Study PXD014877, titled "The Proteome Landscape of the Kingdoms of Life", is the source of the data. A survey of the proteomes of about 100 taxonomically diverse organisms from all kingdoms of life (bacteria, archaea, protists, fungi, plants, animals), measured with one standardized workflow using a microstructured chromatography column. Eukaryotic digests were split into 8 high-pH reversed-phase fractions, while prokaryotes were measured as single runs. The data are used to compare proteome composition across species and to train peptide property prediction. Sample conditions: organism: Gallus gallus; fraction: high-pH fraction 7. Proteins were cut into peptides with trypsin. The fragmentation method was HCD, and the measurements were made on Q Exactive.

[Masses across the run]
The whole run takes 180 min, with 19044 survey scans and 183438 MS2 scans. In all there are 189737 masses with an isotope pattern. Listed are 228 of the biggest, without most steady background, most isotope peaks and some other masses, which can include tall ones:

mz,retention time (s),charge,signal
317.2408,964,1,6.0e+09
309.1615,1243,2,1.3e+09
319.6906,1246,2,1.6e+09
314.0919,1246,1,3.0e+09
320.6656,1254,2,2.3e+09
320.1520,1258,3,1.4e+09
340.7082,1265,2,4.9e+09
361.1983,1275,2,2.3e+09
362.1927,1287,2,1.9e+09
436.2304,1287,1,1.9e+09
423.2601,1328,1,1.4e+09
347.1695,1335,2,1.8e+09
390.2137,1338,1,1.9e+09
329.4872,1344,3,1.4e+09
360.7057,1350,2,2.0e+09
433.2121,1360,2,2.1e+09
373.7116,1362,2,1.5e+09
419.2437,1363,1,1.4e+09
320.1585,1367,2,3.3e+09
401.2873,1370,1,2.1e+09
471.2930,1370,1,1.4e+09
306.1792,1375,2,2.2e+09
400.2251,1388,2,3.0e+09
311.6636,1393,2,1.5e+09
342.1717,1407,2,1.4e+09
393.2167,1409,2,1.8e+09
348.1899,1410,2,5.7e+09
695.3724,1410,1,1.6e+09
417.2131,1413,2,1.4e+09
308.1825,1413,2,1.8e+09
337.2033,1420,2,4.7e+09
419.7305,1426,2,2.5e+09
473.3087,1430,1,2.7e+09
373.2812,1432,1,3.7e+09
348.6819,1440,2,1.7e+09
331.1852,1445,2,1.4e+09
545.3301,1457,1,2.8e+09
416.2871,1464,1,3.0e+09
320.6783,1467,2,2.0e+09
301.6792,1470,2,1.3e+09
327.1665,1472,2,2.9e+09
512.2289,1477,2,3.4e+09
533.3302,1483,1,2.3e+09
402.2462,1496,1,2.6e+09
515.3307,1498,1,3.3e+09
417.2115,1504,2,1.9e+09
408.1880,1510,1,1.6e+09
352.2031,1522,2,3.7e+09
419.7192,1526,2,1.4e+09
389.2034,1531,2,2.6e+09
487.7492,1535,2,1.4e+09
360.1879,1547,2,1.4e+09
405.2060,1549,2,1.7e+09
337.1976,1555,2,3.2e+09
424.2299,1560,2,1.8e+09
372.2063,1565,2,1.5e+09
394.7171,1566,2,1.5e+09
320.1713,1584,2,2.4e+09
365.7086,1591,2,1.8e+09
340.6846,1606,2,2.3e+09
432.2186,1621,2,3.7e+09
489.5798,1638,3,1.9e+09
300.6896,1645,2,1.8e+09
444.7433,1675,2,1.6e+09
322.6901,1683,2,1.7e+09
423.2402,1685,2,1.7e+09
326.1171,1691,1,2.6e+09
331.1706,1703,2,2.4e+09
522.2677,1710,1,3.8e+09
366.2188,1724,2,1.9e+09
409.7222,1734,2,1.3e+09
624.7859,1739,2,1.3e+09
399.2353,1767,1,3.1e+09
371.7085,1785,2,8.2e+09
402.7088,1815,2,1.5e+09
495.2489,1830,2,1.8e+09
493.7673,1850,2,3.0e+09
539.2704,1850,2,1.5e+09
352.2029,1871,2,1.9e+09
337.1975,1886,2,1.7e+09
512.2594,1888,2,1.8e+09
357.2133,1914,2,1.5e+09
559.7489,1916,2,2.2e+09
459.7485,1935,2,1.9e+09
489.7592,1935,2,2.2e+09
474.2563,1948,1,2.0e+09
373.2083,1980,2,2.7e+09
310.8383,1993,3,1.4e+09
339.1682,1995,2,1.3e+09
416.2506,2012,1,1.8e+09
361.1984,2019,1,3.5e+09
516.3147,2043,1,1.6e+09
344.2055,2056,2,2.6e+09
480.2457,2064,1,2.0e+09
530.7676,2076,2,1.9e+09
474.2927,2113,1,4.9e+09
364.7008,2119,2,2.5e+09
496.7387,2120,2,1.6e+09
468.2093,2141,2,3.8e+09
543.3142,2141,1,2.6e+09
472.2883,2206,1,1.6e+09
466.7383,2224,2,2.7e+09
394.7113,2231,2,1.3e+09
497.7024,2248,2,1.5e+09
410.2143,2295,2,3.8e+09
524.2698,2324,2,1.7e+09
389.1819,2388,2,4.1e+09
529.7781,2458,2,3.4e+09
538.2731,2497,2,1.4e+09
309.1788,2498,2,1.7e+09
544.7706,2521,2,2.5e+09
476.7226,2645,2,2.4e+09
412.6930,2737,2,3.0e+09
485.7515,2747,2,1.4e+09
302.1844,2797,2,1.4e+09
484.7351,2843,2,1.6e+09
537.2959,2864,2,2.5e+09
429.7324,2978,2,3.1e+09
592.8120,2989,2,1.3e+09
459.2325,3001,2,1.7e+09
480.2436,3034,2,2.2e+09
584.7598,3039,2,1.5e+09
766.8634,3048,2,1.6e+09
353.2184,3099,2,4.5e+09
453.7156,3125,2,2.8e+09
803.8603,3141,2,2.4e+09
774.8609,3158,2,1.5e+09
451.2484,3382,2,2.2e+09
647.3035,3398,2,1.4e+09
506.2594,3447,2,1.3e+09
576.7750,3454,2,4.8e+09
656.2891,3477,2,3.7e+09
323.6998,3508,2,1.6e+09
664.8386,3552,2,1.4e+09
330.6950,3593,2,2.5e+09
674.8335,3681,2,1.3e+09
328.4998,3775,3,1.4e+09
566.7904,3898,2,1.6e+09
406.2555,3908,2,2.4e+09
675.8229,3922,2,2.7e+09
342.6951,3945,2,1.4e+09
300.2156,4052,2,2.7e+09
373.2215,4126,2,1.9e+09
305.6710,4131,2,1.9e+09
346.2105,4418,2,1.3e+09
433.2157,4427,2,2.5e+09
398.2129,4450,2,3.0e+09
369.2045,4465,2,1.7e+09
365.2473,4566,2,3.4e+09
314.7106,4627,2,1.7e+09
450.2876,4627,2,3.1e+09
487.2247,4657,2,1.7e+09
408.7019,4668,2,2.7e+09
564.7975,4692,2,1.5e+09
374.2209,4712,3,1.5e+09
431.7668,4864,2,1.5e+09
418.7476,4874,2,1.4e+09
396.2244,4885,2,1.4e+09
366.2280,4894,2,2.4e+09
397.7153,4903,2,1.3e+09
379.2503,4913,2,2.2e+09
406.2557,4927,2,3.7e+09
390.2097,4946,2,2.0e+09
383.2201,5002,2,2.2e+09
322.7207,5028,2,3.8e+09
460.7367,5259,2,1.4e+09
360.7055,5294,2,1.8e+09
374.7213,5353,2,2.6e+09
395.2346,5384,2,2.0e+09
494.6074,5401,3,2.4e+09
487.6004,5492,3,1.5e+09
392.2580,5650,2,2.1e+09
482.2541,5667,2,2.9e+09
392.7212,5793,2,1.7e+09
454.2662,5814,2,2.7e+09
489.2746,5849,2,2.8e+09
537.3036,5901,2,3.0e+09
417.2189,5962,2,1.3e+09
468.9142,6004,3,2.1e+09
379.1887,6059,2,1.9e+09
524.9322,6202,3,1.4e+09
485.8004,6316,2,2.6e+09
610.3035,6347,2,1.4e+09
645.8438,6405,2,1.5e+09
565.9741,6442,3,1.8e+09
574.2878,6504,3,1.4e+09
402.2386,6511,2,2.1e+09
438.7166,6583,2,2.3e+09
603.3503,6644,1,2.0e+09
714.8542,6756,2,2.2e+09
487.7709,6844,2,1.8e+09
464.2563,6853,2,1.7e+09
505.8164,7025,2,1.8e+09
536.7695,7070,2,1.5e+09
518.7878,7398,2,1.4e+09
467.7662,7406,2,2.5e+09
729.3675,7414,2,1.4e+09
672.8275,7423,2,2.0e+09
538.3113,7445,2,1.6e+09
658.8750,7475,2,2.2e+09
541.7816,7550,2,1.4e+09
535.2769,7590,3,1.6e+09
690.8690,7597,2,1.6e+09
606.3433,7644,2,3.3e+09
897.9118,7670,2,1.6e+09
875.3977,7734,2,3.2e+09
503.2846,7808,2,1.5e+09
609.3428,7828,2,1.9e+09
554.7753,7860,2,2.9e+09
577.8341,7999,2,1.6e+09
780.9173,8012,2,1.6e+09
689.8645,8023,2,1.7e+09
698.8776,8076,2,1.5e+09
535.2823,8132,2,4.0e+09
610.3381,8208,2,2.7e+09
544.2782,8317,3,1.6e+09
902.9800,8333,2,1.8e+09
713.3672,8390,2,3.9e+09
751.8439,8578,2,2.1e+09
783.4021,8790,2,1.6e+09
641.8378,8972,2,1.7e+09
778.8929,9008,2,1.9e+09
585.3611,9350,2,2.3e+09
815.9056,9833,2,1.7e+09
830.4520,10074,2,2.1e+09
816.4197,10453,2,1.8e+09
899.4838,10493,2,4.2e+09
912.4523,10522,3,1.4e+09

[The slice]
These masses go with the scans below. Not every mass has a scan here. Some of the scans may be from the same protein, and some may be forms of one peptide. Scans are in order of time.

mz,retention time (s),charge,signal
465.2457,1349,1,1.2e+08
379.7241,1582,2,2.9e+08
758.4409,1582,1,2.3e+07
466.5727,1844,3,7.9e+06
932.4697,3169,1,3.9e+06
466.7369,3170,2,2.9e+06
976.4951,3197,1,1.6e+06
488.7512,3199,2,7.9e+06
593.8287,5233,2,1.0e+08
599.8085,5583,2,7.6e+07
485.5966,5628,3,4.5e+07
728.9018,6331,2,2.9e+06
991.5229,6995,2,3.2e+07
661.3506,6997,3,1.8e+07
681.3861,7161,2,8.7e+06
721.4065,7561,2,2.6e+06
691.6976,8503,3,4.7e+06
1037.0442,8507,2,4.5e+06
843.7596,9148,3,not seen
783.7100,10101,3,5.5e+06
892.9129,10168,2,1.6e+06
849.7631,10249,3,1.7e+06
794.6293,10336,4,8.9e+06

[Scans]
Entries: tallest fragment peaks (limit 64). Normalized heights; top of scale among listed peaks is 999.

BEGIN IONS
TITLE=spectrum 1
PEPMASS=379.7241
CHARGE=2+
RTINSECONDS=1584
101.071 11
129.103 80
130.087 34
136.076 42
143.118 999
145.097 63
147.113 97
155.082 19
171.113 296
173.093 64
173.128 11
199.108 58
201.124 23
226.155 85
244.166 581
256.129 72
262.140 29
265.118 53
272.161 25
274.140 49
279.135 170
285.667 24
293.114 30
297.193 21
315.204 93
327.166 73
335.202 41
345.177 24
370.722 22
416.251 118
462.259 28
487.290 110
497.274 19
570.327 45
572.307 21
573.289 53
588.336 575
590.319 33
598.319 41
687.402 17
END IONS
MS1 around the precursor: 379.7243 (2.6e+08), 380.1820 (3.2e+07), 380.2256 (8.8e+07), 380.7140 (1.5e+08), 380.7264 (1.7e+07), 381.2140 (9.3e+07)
Call: AVTATAPK, near certain, 99%
Protein: High molecular mass nuclear antigen (O57580)
Fragment ions: y_1-H2O (129.103), y_1-NH3 (130.087), a_2 (143.118), internal-TA-CO (145.097), y_1 (147.113), internal-TA-H2O (155.082), b_2 (171.113), internal-TA (173.093), internal-VT-CO (173.128), internal-VT (201.124), y_2-H2O (226.155), y_2 (244.166), internal-TAT-H2O (256.129), b_3 (272.161), internal-TAT (274.140), y_6-H2O 2+ (285.667), y_3-H2O (297.193), y_3 (315.204), y_7-H2O 2+ (335.202), internal-TATA (345.177), prec-H2O 2+ (370.722), y_4 (416.251), y_5 (487.290), b_6-H2O (497.274), y_6-H2O (570.327), y_6 (588.336), y_7 (687.402)

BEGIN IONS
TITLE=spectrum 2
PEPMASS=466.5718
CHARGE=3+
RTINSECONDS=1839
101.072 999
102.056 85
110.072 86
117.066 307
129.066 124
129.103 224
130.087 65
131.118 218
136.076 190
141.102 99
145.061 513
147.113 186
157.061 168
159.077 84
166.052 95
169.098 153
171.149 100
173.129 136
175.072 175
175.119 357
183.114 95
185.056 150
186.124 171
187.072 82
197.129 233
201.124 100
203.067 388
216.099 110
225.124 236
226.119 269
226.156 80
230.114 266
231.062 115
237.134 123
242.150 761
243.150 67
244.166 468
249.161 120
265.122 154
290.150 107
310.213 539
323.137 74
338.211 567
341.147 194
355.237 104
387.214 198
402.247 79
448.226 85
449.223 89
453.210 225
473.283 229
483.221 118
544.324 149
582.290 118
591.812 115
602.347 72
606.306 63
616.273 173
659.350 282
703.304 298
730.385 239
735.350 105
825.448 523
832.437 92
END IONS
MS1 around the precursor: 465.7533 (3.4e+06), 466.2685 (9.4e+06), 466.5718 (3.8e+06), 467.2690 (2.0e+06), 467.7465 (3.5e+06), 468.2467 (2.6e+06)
Call: SGADGK[Carbamidomethyl]PAAQDVPK, long shot, 35%; else anything else, likely, 65%
Protein: High molecular mass nuclear antigen (O57580), if the peptide is right
Fragment ions: imm. Q (101.072), a_2 (117.066), y_1-H2O (129.103), y_1-NH3 (130.087), b_2 (145.061), y_1 (147.113), b_3 (216.099), y_2-H2O (226.156), y_2 (244.166), y_11 2+ (591.812), y_8 (825.448)

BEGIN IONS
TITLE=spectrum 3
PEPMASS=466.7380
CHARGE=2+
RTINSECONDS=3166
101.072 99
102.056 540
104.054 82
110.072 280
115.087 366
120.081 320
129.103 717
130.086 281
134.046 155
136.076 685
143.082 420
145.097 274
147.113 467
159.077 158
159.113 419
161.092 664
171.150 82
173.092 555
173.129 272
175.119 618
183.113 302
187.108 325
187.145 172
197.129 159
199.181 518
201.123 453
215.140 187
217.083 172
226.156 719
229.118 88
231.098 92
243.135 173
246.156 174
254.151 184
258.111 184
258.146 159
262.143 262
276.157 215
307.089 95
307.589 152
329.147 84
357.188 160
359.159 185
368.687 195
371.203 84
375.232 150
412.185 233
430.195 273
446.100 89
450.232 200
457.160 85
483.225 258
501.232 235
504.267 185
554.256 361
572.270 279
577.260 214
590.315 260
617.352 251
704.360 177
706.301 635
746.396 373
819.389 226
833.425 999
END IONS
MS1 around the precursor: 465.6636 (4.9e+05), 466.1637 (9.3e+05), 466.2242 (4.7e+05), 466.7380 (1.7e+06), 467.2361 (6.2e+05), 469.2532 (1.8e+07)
Call: AATDAAAVTAA, near certain, 99%
Protein: High molecular mass nuclear antigen (O57580)
Fragment ions: a_2 (115.087), b_2 (143.082), y_2 (161.092), y_3 (262.143), b_4 (359.159), b_5-H2O (412.185), b_5 (430.195), b_6-H2O (483.225), b_6 (501.232), b_7-H2O (554.256), b_7 (572.270)

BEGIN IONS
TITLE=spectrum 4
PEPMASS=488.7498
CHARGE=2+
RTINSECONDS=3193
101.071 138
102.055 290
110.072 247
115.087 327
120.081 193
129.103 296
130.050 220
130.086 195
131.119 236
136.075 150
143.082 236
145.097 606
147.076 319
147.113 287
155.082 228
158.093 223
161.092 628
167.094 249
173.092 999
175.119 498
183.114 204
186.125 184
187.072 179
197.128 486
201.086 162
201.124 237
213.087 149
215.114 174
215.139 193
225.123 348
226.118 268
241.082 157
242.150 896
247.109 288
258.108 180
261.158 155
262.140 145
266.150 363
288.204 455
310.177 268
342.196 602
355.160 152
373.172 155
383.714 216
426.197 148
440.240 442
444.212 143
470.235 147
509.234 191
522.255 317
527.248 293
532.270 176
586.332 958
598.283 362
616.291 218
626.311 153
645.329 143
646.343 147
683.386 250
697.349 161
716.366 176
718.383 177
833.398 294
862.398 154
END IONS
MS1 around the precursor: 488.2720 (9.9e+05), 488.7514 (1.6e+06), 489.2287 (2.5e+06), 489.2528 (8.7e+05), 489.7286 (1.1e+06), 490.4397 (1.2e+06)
Call: ATAEATAVTAA, near certain, 99%
Protein: High molecular mass nuclear antigen (O57580)
Fragment ions: imm. E (102.055), y_2-H2O (143.082), a_2 (145.097), b_2-H2O (155.082), y_2 (161.092), b_2 (173.092), b_3-H2O (226.118), y_3 (262.140), b_4-H2O (355.160), b_4 (373.172), b_5-H2O (426.197), b_5 (444.212), b_6-H2O (527.248), b_7-H2O (598.283), b_7 (616.291), b_8-H2O (697.349)

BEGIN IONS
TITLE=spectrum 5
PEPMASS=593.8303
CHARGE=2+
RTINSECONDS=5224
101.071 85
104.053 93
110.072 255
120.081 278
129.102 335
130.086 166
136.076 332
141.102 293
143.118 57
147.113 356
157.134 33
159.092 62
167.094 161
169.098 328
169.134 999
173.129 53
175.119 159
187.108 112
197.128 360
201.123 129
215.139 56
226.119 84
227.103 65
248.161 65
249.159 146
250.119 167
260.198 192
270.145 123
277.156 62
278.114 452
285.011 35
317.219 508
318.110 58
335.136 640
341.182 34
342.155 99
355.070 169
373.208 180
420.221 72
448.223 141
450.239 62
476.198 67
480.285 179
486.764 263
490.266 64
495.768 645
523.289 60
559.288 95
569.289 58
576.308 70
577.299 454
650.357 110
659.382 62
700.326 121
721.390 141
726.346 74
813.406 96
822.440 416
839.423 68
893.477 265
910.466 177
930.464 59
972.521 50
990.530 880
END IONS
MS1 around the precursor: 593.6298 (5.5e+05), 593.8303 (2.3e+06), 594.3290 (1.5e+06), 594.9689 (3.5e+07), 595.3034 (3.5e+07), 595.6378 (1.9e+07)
Call: PVPATASLMATK, near certain, 99%
Protein: High molecular mass nuclear antigen (O57580)
Fragment ions: imm. M (104.053), y_1-H2O (129.102), y_1-NH3 (130.086), y_1 (147.113), a_2 (169.134), b_2 (197.128), y_2 (248.161), internal-PAT (270.145), internal-PATA (341.182), internal-TASL (373.208), y_4 (450.239), y_10-H2O 2+ (486.764), y_10 2+ (495.768), y_6 (650.357), y_7 (721.390), y_8 (822.440), y_9 (893.477), y_10-H2O (972.521), y_10 (990.530)

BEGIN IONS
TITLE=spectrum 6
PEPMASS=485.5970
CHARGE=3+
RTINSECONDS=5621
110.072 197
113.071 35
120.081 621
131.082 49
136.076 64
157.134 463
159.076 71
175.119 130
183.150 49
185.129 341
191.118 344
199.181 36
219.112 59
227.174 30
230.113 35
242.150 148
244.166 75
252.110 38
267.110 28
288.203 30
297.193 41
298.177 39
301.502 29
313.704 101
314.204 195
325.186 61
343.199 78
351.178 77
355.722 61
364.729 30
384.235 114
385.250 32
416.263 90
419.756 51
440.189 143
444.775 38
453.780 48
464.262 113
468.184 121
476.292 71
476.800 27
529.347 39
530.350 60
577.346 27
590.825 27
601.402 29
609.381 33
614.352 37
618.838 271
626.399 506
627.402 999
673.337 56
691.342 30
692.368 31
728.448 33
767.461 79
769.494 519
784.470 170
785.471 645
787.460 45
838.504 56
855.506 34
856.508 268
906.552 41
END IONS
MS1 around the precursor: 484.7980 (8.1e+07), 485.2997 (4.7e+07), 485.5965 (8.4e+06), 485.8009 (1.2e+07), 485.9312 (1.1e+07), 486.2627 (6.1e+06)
Call: AFGGSEHPATLVLR, near certain, 99%
Protein: TAP binding protein like (TAPBPL, A0A8V0ZFG3)
Fragment ions: imm. H (110.072), imm. F (120.081), y_1 (175.119), a_2 (191.118), b_2 (219.112), y_2 (288.203), y_7 2+ (385.250), y_8-H2O 2+ (444.775), y_8 2+ (453.780), y_5 (601.402), y_12 2+ (618.838), y_13 2+ (692.368), y_7 (769.494), y_8 (906.552)

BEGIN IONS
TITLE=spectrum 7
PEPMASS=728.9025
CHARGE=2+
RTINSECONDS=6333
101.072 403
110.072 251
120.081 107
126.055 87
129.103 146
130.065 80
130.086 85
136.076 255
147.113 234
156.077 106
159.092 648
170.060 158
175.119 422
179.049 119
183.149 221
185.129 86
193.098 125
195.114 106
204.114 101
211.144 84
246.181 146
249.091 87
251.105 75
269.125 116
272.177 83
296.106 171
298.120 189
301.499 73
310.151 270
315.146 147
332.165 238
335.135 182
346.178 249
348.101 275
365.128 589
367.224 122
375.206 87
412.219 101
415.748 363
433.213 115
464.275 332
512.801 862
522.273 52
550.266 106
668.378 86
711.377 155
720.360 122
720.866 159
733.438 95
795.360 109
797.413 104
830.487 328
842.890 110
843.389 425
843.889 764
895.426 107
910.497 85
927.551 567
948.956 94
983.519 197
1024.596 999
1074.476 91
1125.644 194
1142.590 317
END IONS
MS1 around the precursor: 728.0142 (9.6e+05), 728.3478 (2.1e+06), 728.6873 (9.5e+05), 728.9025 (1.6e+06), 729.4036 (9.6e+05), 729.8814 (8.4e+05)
Call: ALM[Oxidation]TPPPPPPGLPR, near certain, 99%
Protein: High molecular mass nuclear antigen (O57580)
Fragment ions: y_1 (175.119), b_2 (185.129), b_3 (332.165), y_7 2+ (367.224), y_8 2+ (415.748), b_4 (433.213), y_9 2+ (464.275), y_10 2+ (512.801), y_7 (733.438), y_8 (830.487), y_9 (927.551), y_10 (1024.596), y_11 (1125.644)
Further peaks fit a co-eluting peptide: WQTMIEAHVDVK (2+), giving y_1 (147.113), y_2 (246.181), b_2 (315.146), y_6 (668.378), y_7 (797.413), y_8 (910.497), y_10 (1142.590)

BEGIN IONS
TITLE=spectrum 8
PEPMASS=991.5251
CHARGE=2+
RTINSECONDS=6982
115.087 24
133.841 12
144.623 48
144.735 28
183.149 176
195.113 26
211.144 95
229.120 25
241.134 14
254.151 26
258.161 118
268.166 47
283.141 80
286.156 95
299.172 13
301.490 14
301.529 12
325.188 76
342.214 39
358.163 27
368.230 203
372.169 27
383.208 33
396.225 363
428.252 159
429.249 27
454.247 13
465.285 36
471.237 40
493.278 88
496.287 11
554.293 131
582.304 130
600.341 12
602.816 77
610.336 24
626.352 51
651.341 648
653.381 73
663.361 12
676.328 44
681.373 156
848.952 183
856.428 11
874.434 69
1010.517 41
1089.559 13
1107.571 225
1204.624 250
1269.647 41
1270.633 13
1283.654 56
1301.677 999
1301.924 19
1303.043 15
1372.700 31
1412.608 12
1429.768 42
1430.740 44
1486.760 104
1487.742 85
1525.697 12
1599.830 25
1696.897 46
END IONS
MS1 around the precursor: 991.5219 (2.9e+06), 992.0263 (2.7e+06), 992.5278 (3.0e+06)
Call: WVPIGGAPPPPGTEPTPPSK, near certain, 99%
Protein: High molecular mass nuclear antigen (O57580)
Fragment ions: internal-PI-CO (183.149), internal-PP (195.113), internal-PI (211.144), a_2 (258.161), internal-PIG (268.166), internal-GGAP (283.141), b_2 (286.156), internal-IGGA (299.172), internal-PIGG (325.188), b_3 (383.208), internal-PIGGA (396.225), y_4 (428.252), internal-PIGGAP (493.278), y_11 2+ (554.293), y_12 2+ (602.816), b_6 (610.336), y_6 (626.352), y_13 2+ (651.341), a_7 (653.381), b_7-H2O (663.361), b_7 (681.373), y_18 2+ (848.952), y_10 (1010.517), y_11-H2O (1089.559), y_11 (1107.571), y_12 (1204.624), y_13 (1301.677), y_16 (1486.760), y_17 (1599.830), y_18 (1696.897)

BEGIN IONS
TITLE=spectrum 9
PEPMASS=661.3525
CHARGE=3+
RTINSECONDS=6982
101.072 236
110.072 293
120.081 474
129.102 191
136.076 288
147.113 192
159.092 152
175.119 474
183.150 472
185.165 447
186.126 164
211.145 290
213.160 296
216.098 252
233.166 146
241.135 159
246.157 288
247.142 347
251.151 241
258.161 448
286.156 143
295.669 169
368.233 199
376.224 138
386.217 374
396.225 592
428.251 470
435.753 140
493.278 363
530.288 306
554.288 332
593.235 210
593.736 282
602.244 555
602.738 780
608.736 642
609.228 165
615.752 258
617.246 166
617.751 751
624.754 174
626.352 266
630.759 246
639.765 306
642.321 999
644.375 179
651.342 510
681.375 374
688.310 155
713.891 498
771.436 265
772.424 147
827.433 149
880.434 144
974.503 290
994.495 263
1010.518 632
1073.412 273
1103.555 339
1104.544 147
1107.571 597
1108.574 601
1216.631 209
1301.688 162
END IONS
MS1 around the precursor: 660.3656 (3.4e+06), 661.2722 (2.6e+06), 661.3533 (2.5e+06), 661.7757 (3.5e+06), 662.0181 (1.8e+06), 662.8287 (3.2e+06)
The same neutral mass as scan 8, at another charge and at about the same time. Recurring here: that scan's b_7, y_4, y_6, y_10, y_11, y_11 2+, y_13 and y_13 2+.
Call: WVPIGGAPPPPGTEPTPPSK, very likely, 90%
Protein: High molecular mass nuclear antigen (O57580)
Fragment ions: y_1-H2O (129.102), y_1 (147.113), imm. W (159.092), a_2 (258.161), b_2 (286.156), internal-PIGGA (396.225), y_4 (428.251), internal-PIGGAP (493.278), y_11 2+ (554.288), y_6 (626.352), y_13 2+ (651.342), b_7 (681.375), y_10 (1010.518), y_11 (1107.571), y_11 M+1 (1108.574), y_13 (1301.688)

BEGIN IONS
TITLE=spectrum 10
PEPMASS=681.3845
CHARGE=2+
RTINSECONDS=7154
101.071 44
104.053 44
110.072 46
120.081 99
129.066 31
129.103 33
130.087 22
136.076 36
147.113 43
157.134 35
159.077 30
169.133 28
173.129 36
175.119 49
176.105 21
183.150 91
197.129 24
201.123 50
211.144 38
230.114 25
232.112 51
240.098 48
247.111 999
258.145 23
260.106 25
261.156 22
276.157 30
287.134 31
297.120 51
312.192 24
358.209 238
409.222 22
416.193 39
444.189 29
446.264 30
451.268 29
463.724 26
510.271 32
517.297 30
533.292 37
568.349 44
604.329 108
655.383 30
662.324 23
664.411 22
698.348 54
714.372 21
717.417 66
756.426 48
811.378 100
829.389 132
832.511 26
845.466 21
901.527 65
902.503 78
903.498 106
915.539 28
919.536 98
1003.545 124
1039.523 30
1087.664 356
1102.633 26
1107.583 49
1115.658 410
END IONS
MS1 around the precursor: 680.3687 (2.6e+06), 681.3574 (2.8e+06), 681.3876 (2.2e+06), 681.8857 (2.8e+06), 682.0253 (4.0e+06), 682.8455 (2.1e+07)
Call: VTPRPLPASPVPM, toss-up, 55%; else anything else, toss-up, 45%
Protein: High molecular mass nuclear antigen (O57580), if the peptide is right
Fragment ions: imm. M (104.053), internal-AS (159.077), internal-PV-CO (169.133), a_2 (173.129), internal-PL-CO (183.150), internal-PV (197.129), b_2 (201.123), internal-PL (211.144), y_2 (247.111), b_9-H2O 2+ (451.268), b_6 (664.411), y_7 (698.348), b_8 (832.511), b_9-H2O (901.527), b_9-NH3 (902.503), b_9 (919.536), a_11 (1087.664), b_11 (1115.658)

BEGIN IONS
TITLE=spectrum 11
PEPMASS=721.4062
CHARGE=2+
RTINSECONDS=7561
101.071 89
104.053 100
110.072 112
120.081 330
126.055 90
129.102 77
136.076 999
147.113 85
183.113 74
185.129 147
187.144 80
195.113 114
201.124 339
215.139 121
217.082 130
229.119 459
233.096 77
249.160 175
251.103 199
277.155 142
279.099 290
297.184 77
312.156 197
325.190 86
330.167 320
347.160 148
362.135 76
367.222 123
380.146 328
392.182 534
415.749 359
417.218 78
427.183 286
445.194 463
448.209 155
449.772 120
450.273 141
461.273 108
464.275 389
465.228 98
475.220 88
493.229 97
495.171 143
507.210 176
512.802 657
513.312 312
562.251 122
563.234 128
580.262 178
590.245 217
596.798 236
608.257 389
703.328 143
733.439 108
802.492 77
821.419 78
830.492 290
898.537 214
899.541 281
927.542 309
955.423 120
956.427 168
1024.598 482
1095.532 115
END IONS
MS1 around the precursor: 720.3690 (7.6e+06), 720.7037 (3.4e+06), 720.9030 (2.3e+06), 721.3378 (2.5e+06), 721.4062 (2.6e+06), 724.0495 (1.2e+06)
Call: ALMTPPPPPPGLPR via the M+1 peak, likely, 80%; else anything else, long shot, 20%
Protein: High molecular mass nuclear antigen (O57580), if the peptide is right
Fragment ions: imm. M (104.053), b_2 (185.129), y_7 2+ (367.222), y_8 2+ (415.749), b_4 (417.218), y_9 2+ (464.275), y_10 2+ (512.802), y_7 (733.439), y_8 (830.492), y_9 (927.542), y_10 (1024.598)

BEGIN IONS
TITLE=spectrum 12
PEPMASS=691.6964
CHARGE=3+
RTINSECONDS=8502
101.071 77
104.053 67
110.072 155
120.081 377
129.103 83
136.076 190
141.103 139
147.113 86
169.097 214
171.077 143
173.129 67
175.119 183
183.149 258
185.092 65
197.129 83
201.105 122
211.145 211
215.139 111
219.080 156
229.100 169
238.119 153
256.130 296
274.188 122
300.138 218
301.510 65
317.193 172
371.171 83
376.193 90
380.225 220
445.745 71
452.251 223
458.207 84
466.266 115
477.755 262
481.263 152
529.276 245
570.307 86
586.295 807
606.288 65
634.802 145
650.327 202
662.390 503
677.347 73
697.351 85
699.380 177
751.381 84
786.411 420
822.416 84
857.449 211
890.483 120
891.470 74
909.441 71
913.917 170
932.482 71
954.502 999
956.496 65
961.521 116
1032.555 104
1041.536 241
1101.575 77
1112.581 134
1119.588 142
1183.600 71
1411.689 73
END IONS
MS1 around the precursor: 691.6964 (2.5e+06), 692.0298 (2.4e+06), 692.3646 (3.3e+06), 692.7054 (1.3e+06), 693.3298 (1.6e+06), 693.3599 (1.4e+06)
Call: PLPASPVPMAASPASLGPDAAR, near certain, 99%
Protein: High molecular mass nuclear antigen (O57580)
Fragment ions: imm. M (104.053), internal-PA-CO (141.103), internal-PA (169.097), y_1 (175.119), a_2 (183.149), internal-SP (185.092), internal-PV (197.129), internal-PM-CO (201.105), b_2 (211.145), internal-PM (229.100), internal-PAS-H2O (238.119), internal-PAS (256.130), internal-PMA (300.138), y_3 (317.193), internal-PASPV (452.251), internal-PMAAS (458.207), b_5 (466.266), y_10 2+ (477.755), y_5 (529.276), y_6 (586.295), b_7 (662.390), y_15-H2O 2+ (697.351), y_7 (699.380), y_8 (786.411), y_9 (857.449), b_9 (890.483), y_10 (954.502), b_10 (961.521), b_11 (1032.555), y_11 (1041.536), b_12-H2O (1101.575), y_12 (1112.581), b_12 (1119.588), y_13 (1183.600)

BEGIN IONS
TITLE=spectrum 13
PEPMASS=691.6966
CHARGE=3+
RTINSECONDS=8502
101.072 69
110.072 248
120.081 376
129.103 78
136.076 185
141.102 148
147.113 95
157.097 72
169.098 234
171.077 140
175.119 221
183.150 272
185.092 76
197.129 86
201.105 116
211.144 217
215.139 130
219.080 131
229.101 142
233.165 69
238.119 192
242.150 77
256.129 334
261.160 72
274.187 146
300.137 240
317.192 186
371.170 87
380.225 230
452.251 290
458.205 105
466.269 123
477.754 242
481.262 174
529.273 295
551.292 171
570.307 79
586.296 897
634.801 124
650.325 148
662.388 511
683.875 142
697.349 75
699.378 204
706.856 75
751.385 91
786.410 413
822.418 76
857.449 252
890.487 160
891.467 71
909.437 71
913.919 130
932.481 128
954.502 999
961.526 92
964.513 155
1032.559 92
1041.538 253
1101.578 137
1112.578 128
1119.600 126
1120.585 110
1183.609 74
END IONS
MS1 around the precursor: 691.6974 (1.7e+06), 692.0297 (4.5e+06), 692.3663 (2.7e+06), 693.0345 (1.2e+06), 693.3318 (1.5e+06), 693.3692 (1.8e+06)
The same precursor as scan 12 and at about the same time. Recurring here: that scan's y_7, y_8, y_9, y_10, y_10 2+, y_11, y_12 and y_13.
Call: PLPASPVPMAASPASLGPDAAR, near certain, 99%
Protein: High molecular mass nuclear antigen (O57580)
Fragment ions: internal-PA-CO (141.102), internal-SP-CO (157.097), internal-PA (169.098), y_1 (175.119), a_2 (183.150), internal-SP (185.092), internal-PV (197.129), internal-PM-CO (201.105), b_2 (211.144), internal-PM (229.101), internal-PAS-H2O (238.119), internal-PAS (256.129), internal-PMA (300.137), y_3 (317.192), internal-PASPV (452.251), internal-PMAAS (458.205), b_5 (466.269), y_10 2+ (477.754), y_5 (529.273), y_6 (586.296), b_7 (662.388), y_15-H2O 2+ (697.349), y_7 (699.378), y_8 (786.410), y_9 (857.449), b_9 (890.487), y_10 (954.502), b_10 (961.526), b_11 (1032.559), y_11 (1041.538), b_12-H2O (1101.578), y_12 (1112.578), b_12 (1119.600), y_13 (1183.609)

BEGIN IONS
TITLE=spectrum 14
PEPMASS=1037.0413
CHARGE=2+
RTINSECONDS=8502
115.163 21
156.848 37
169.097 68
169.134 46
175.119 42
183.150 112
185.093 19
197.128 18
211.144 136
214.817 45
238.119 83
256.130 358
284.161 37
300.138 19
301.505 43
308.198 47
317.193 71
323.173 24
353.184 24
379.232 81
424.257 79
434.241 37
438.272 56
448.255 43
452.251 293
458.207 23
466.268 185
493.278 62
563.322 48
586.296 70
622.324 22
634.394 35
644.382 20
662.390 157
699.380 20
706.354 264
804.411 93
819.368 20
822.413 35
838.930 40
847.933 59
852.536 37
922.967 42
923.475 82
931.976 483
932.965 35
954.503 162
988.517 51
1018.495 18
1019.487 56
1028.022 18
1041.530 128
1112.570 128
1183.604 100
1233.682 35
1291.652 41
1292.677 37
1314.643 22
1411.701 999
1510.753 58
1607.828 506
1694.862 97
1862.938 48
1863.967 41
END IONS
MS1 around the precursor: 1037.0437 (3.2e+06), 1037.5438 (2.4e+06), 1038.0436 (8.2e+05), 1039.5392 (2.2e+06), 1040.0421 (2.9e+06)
Same neutral mass as scan 13, in a different charge state and at about the same time. Recurring here: scan 13's y_1, y_3, y_6, y_7, y_10, y_11, y_12 and y_13.
Call: PLPASPVPMAASPASLGPDAAR, near certain, 99%
Protein: High molecular mass nuclear antigen (O57580)
Fragment ions: internal-PA (169.097), internal-PV-CO (169.134), y_1 (175.119), a_2 (183.150), internal-SP (185.093), internal-PV (197.128), b_2 (211.144), internal-PAS-H2O (238.119), internal-PAS (256.130), internal-SPV (284.161), internal-PMA (300.138), b_3 (308.198), y_3 (317.193), internal-PASP (353.184), b_4 (379.232), a_5 (438.272), b_5-H2O (448.255), internal-PASPV (452.251), internal-PMAAS (458.207), b_5 (466.268), b_6 (563.322), y_6 (586.296), a_7 (634.394), b_7-H2O (644.382), b_7 (662.390), y_7 (699.380), y_15 2+ (706.354), y_17 2+ (804.411), y_18-H2O 2+ (838.930), y_18 2+ (847.933), y_20-H2O 2+ (922.967), y_20-NH3 2+ (923.475), y_20 2+ (931.976), y_10 (954.503), y_21 2+ (988.517), y_11 (1041.530), y_12 (1112.570), y_13 (1183.604), y_14 (1314.643), y_15 (1411.701), y_16 (1510.753), y_17 (1607.828), y_18 (1694.862), y_20 (1862.938)

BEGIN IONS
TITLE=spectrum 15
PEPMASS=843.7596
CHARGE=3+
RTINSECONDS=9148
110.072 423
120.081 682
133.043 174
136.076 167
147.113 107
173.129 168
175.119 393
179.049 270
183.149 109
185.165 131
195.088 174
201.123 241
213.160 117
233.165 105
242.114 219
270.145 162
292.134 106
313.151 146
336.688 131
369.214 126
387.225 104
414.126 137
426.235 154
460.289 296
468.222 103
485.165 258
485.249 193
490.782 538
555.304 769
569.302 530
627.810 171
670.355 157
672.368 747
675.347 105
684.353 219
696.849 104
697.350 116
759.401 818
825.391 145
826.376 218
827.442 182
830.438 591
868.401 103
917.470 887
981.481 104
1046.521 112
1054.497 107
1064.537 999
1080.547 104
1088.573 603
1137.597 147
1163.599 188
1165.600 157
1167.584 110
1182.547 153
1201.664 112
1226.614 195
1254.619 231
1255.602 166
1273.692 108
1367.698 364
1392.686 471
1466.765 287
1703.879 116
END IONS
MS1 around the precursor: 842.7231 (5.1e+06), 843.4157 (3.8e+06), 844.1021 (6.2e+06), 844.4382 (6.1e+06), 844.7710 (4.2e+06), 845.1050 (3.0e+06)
Call: unassigned

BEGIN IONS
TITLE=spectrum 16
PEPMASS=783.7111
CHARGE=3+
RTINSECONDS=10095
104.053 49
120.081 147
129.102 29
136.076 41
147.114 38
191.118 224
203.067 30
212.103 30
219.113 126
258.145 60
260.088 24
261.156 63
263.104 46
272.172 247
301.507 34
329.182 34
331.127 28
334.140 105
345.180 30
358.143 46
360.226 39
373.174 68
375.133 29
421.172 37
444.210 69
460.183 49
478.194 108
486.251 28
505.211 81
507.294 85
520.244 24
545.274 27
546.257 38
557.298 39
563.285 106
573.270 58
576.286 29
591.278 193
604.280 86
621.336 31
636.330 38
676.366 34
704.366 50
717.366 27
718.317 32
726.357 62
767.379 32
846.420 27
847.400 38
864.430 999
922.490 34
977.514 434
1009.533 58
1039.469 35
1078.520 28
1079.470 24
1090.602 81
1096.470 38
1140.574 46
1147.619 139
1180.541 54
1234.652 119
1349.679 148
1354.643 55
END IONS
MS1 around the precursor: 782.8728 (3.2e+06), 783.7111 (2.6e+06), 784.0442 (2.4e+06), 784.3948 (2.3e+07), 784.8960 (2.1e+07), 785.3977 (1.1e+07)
Call: QHFPLGGDDEIMSSTLQQFAK, very likely, 90%
Protein: DCC-interacting protein 13-alpha (APPL1, A0A8V1ACC0)
Fragment ions: imm. M (104.053), imm. F (120.081), y_1-H2O (129.102), y_1 (147.114), y_5 (621.336), y_9 (1009.533), b_10 (1096.470), y_10 (1140.574)
Further peaks fit a co-eluting peptide: AFDSGIIPMEFVNK (2+), giving b_2 (219.113), y_2 (261.156), b_3 (334.140), y_3 (360.226), b_4 (421.172), b_5 (478.194), y_4 (507.294), b_6 (591.278), b_7 (704.366), y_6 (767.379), y_7 (864.430), y_8 (977.514), y_9 (1090.602), y_10 (1147.619), y_11 (1234.652), y_12 (1349.679)

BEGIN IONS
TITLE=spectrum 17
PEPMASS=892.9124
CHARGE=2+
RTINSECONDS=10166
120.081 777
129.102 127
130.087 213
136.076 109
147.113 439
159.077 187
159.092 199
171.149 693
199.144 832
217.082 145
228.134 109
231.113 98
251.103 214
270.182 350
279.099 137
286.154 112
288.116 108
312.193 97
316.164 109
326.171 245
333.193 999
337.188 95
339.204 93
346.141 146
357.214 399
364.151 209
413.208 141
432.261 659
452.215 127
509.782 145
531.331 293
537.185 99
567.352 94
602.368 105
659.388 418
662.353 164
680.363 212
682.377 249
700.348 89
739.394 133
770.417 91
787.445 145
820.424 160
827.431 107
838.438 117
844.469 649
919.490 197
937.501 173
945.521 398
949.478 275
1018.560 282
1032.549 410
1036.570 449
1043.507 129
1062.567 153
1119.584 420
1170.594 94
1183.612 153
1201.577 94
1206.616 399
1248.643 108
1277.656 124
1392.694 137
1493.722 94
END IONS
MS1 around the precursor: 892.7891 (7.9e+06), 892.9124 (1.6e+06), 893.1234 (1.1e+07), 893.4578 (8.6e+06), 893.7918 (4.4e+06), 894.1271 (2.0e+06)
Call: DYEEWIC[Carbamidomethyl]TINNISK, very likely, 90%
Protein: DCC-interacting protein 13-alpha (APPL1, A0A8V1ACC0)
Fragment ions: y_1-H2O (129.102), y_1-NH3 (130.087), imm. Y (136.076), y_1 (147.113), imm. W (159.092), a_2 (251.103), b_2 (279.099), b_4 (537.185), y_8 (949.478), y_9 (1062.567), y_10 (1248.643)

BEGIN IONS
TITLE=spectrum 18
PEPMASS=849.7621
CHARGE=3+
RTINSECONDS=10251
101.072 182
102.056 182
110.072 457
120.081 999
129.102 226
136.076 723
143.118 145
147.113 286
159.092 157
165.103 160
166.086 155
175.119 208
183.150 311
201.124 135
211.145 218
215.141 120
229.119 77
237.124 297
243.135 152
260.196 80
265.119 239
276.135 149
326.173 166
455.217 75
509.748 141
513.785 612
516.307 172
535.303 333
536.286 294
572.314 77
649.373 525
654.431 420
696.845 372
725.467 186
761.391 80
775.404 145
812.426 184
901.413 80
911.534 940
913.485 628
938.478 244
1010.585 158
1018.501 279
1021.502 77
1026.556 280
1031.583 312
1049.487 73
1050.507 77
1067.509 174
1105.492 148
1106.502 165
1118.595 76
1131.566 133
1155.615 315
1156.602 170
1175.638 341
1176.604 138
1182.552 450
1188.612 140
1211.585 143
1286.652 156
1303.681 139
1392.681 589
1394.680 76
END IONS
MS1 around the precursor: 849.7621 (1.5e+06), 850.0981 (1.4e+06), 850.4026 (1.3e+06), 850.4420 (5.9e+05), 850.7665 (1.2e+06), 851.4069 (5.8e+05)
Call: HGLEVIYTIEPIDEYC[Carbamidomethyl]VQQLK, near certain, 99%
Protein: Putative heat shock protein HSP 90-alpha A4 (HSP90AA4P, Q58FG1, Homo sapiens)
Fragment ions: imm. Q (101.072), imm. E (102.056), imm. H (110.072), y_1-H2O (129.102), imm. Y (136.076), y_1 (147.113), internal-PI-CO (183.150), internal-EV-CO (201.124), internal-PI (211.145), internal-TI (215.141), internal-EV (229.119), internal-YT-CO (237.124), internal-LE (243.135), y_2 (260.196), internal-YT (265.119), internal-PID (326.173), internal-EPID (455.217), b_9 2+ (513.785), y_4 (516.307), b_5 (536.286), b_6 (649.373), y_11 2+ (696.845), y_6 (775.404), b_7 (812.426), b_8 (913.485), y_7 (938.478), b_9 (1026.556), y_8-NH3 (1050.507), y_8 (1067.509), b_10 (1155.615), y_9 (1182.552), y_11 (1392.681)

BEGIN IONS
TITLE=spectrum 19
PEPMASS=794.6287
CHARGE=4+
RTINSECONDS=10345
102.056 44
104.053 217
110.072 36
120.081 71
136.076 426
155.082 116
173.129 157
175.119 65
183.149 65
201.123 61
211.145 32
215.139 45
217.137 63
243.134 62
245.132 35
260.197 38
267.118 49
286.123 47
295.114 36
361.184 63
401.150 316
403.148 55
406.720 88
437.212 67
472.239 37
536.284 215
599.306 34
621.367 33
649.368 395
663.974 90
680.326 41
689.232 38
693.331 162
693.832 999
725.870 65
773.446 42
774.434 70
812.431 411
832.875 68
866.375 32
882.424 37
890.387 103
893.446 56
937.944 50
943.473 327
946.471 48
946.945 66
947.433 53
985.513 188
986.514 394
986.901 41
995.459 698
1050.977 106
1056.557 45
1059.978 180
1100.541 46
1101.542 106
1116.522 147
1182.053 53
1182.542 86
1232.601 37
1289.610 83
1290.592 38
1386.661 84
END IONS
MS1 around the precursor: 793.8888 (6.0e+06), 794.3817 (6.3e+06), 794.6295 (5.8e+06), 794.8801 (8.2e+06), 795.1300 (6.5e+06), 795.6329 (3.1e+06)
Call: unassigned

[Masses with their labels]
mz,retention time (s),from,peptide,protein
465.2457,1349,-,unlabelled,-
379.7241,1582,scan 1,AVTATAPK,High molecular mass nuclear antigen (O57580)
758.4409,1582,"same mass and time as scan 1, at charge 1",AVTATAPK,High molecular mass nuclear antigen (O57580)
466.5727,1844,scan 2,SGADGK[Carbamidomethyl]PAAQDVPK (only a guess),"High molecular mass nuclear antigen (O57580), if the peptide is right"
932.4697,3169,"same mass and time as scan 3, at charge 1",AATDAAAVTAA,High molecular mass nuclear antigen (O57580)
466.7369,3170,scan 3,AATDAAAVTAA,High molecular mass nuclear antigen (O57580)
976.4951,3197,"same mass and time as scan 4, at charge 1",ATAEATAVTAA,High molecular mass nuclear antigen (O57580)
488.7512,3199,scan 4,ATAEATAVTAA,High molecular mass nuclear antigen (O57580)
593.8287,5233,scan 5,PVPATASLMATK,High molecular mass nuclear antigen (O57580)
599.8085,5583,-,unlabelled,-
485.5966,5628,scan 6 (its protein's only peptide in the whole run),AFGGSEHPATLVLR,TAPBPL (rests on one peptide)
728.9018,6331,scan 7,ALM[Oxidation]TPPPPPPGLPR,High molecular mass nuclear antigen (O57580)
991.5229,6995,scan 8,WVPIGGAPPPPGTEPTPPSK,High molecular mass nuclear antigen (O57580)
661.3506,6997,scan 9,WVPIGGAPPPPGTEPTPPSK,High molecular mass nuclear antigen (O57580)
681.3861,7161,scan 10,VTPRPLPASPVPM (uncertain),"High molecular mass nuclear antigen (O57580), if the peptide is right"
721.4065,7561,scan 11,ALMTPPPPPPGLPR via the M+1 peak (uncertain),"High molecular mass nuclear antigen (O57580), if the peptide is right"
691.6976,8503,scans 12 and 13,PLPASPVPMAASPASLGPDAAR,High molecular mass nuclear antigen (O57580)
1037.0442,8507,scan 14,PLPASPVPMAASPASLGPDAAR,High molecular mass nuclear antigen (O57580)
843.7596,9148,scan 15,unlabelled,-
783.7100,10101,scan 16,QHFPLGGDDEIMSSTLQQFAK,APPL1
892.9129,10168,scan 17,DYEEWIC[Carbamidomethyl]TINNISK,APPL1
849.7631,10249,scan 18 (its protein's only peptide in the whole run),HGLEVIYTIEPIDEYC[Carbamidomethyl]VQQLK,HSP90AA4P (rests on one peptide)
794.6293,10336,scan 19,unlabelled,-

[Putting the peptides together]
- Scans 1, 3, 4, 5, 7, 8, 9, 12, 13 and 14: 7 peptides of High molecular mass nuclear antigen (O57580). These scans cover residues 52-71, 181-191, 198-208, 282-293, 315-322, 605-618 and 645-666 of its 1151 residues. Scans 2, 10 and 11 may belong here too.
- Scans 16 and 17: 2 peptides of DCC-interacting protein 13-alpha (APPL1, A0A8V1ACC0). These scans cover residues 71-91 and 362-375 of its 721 residues.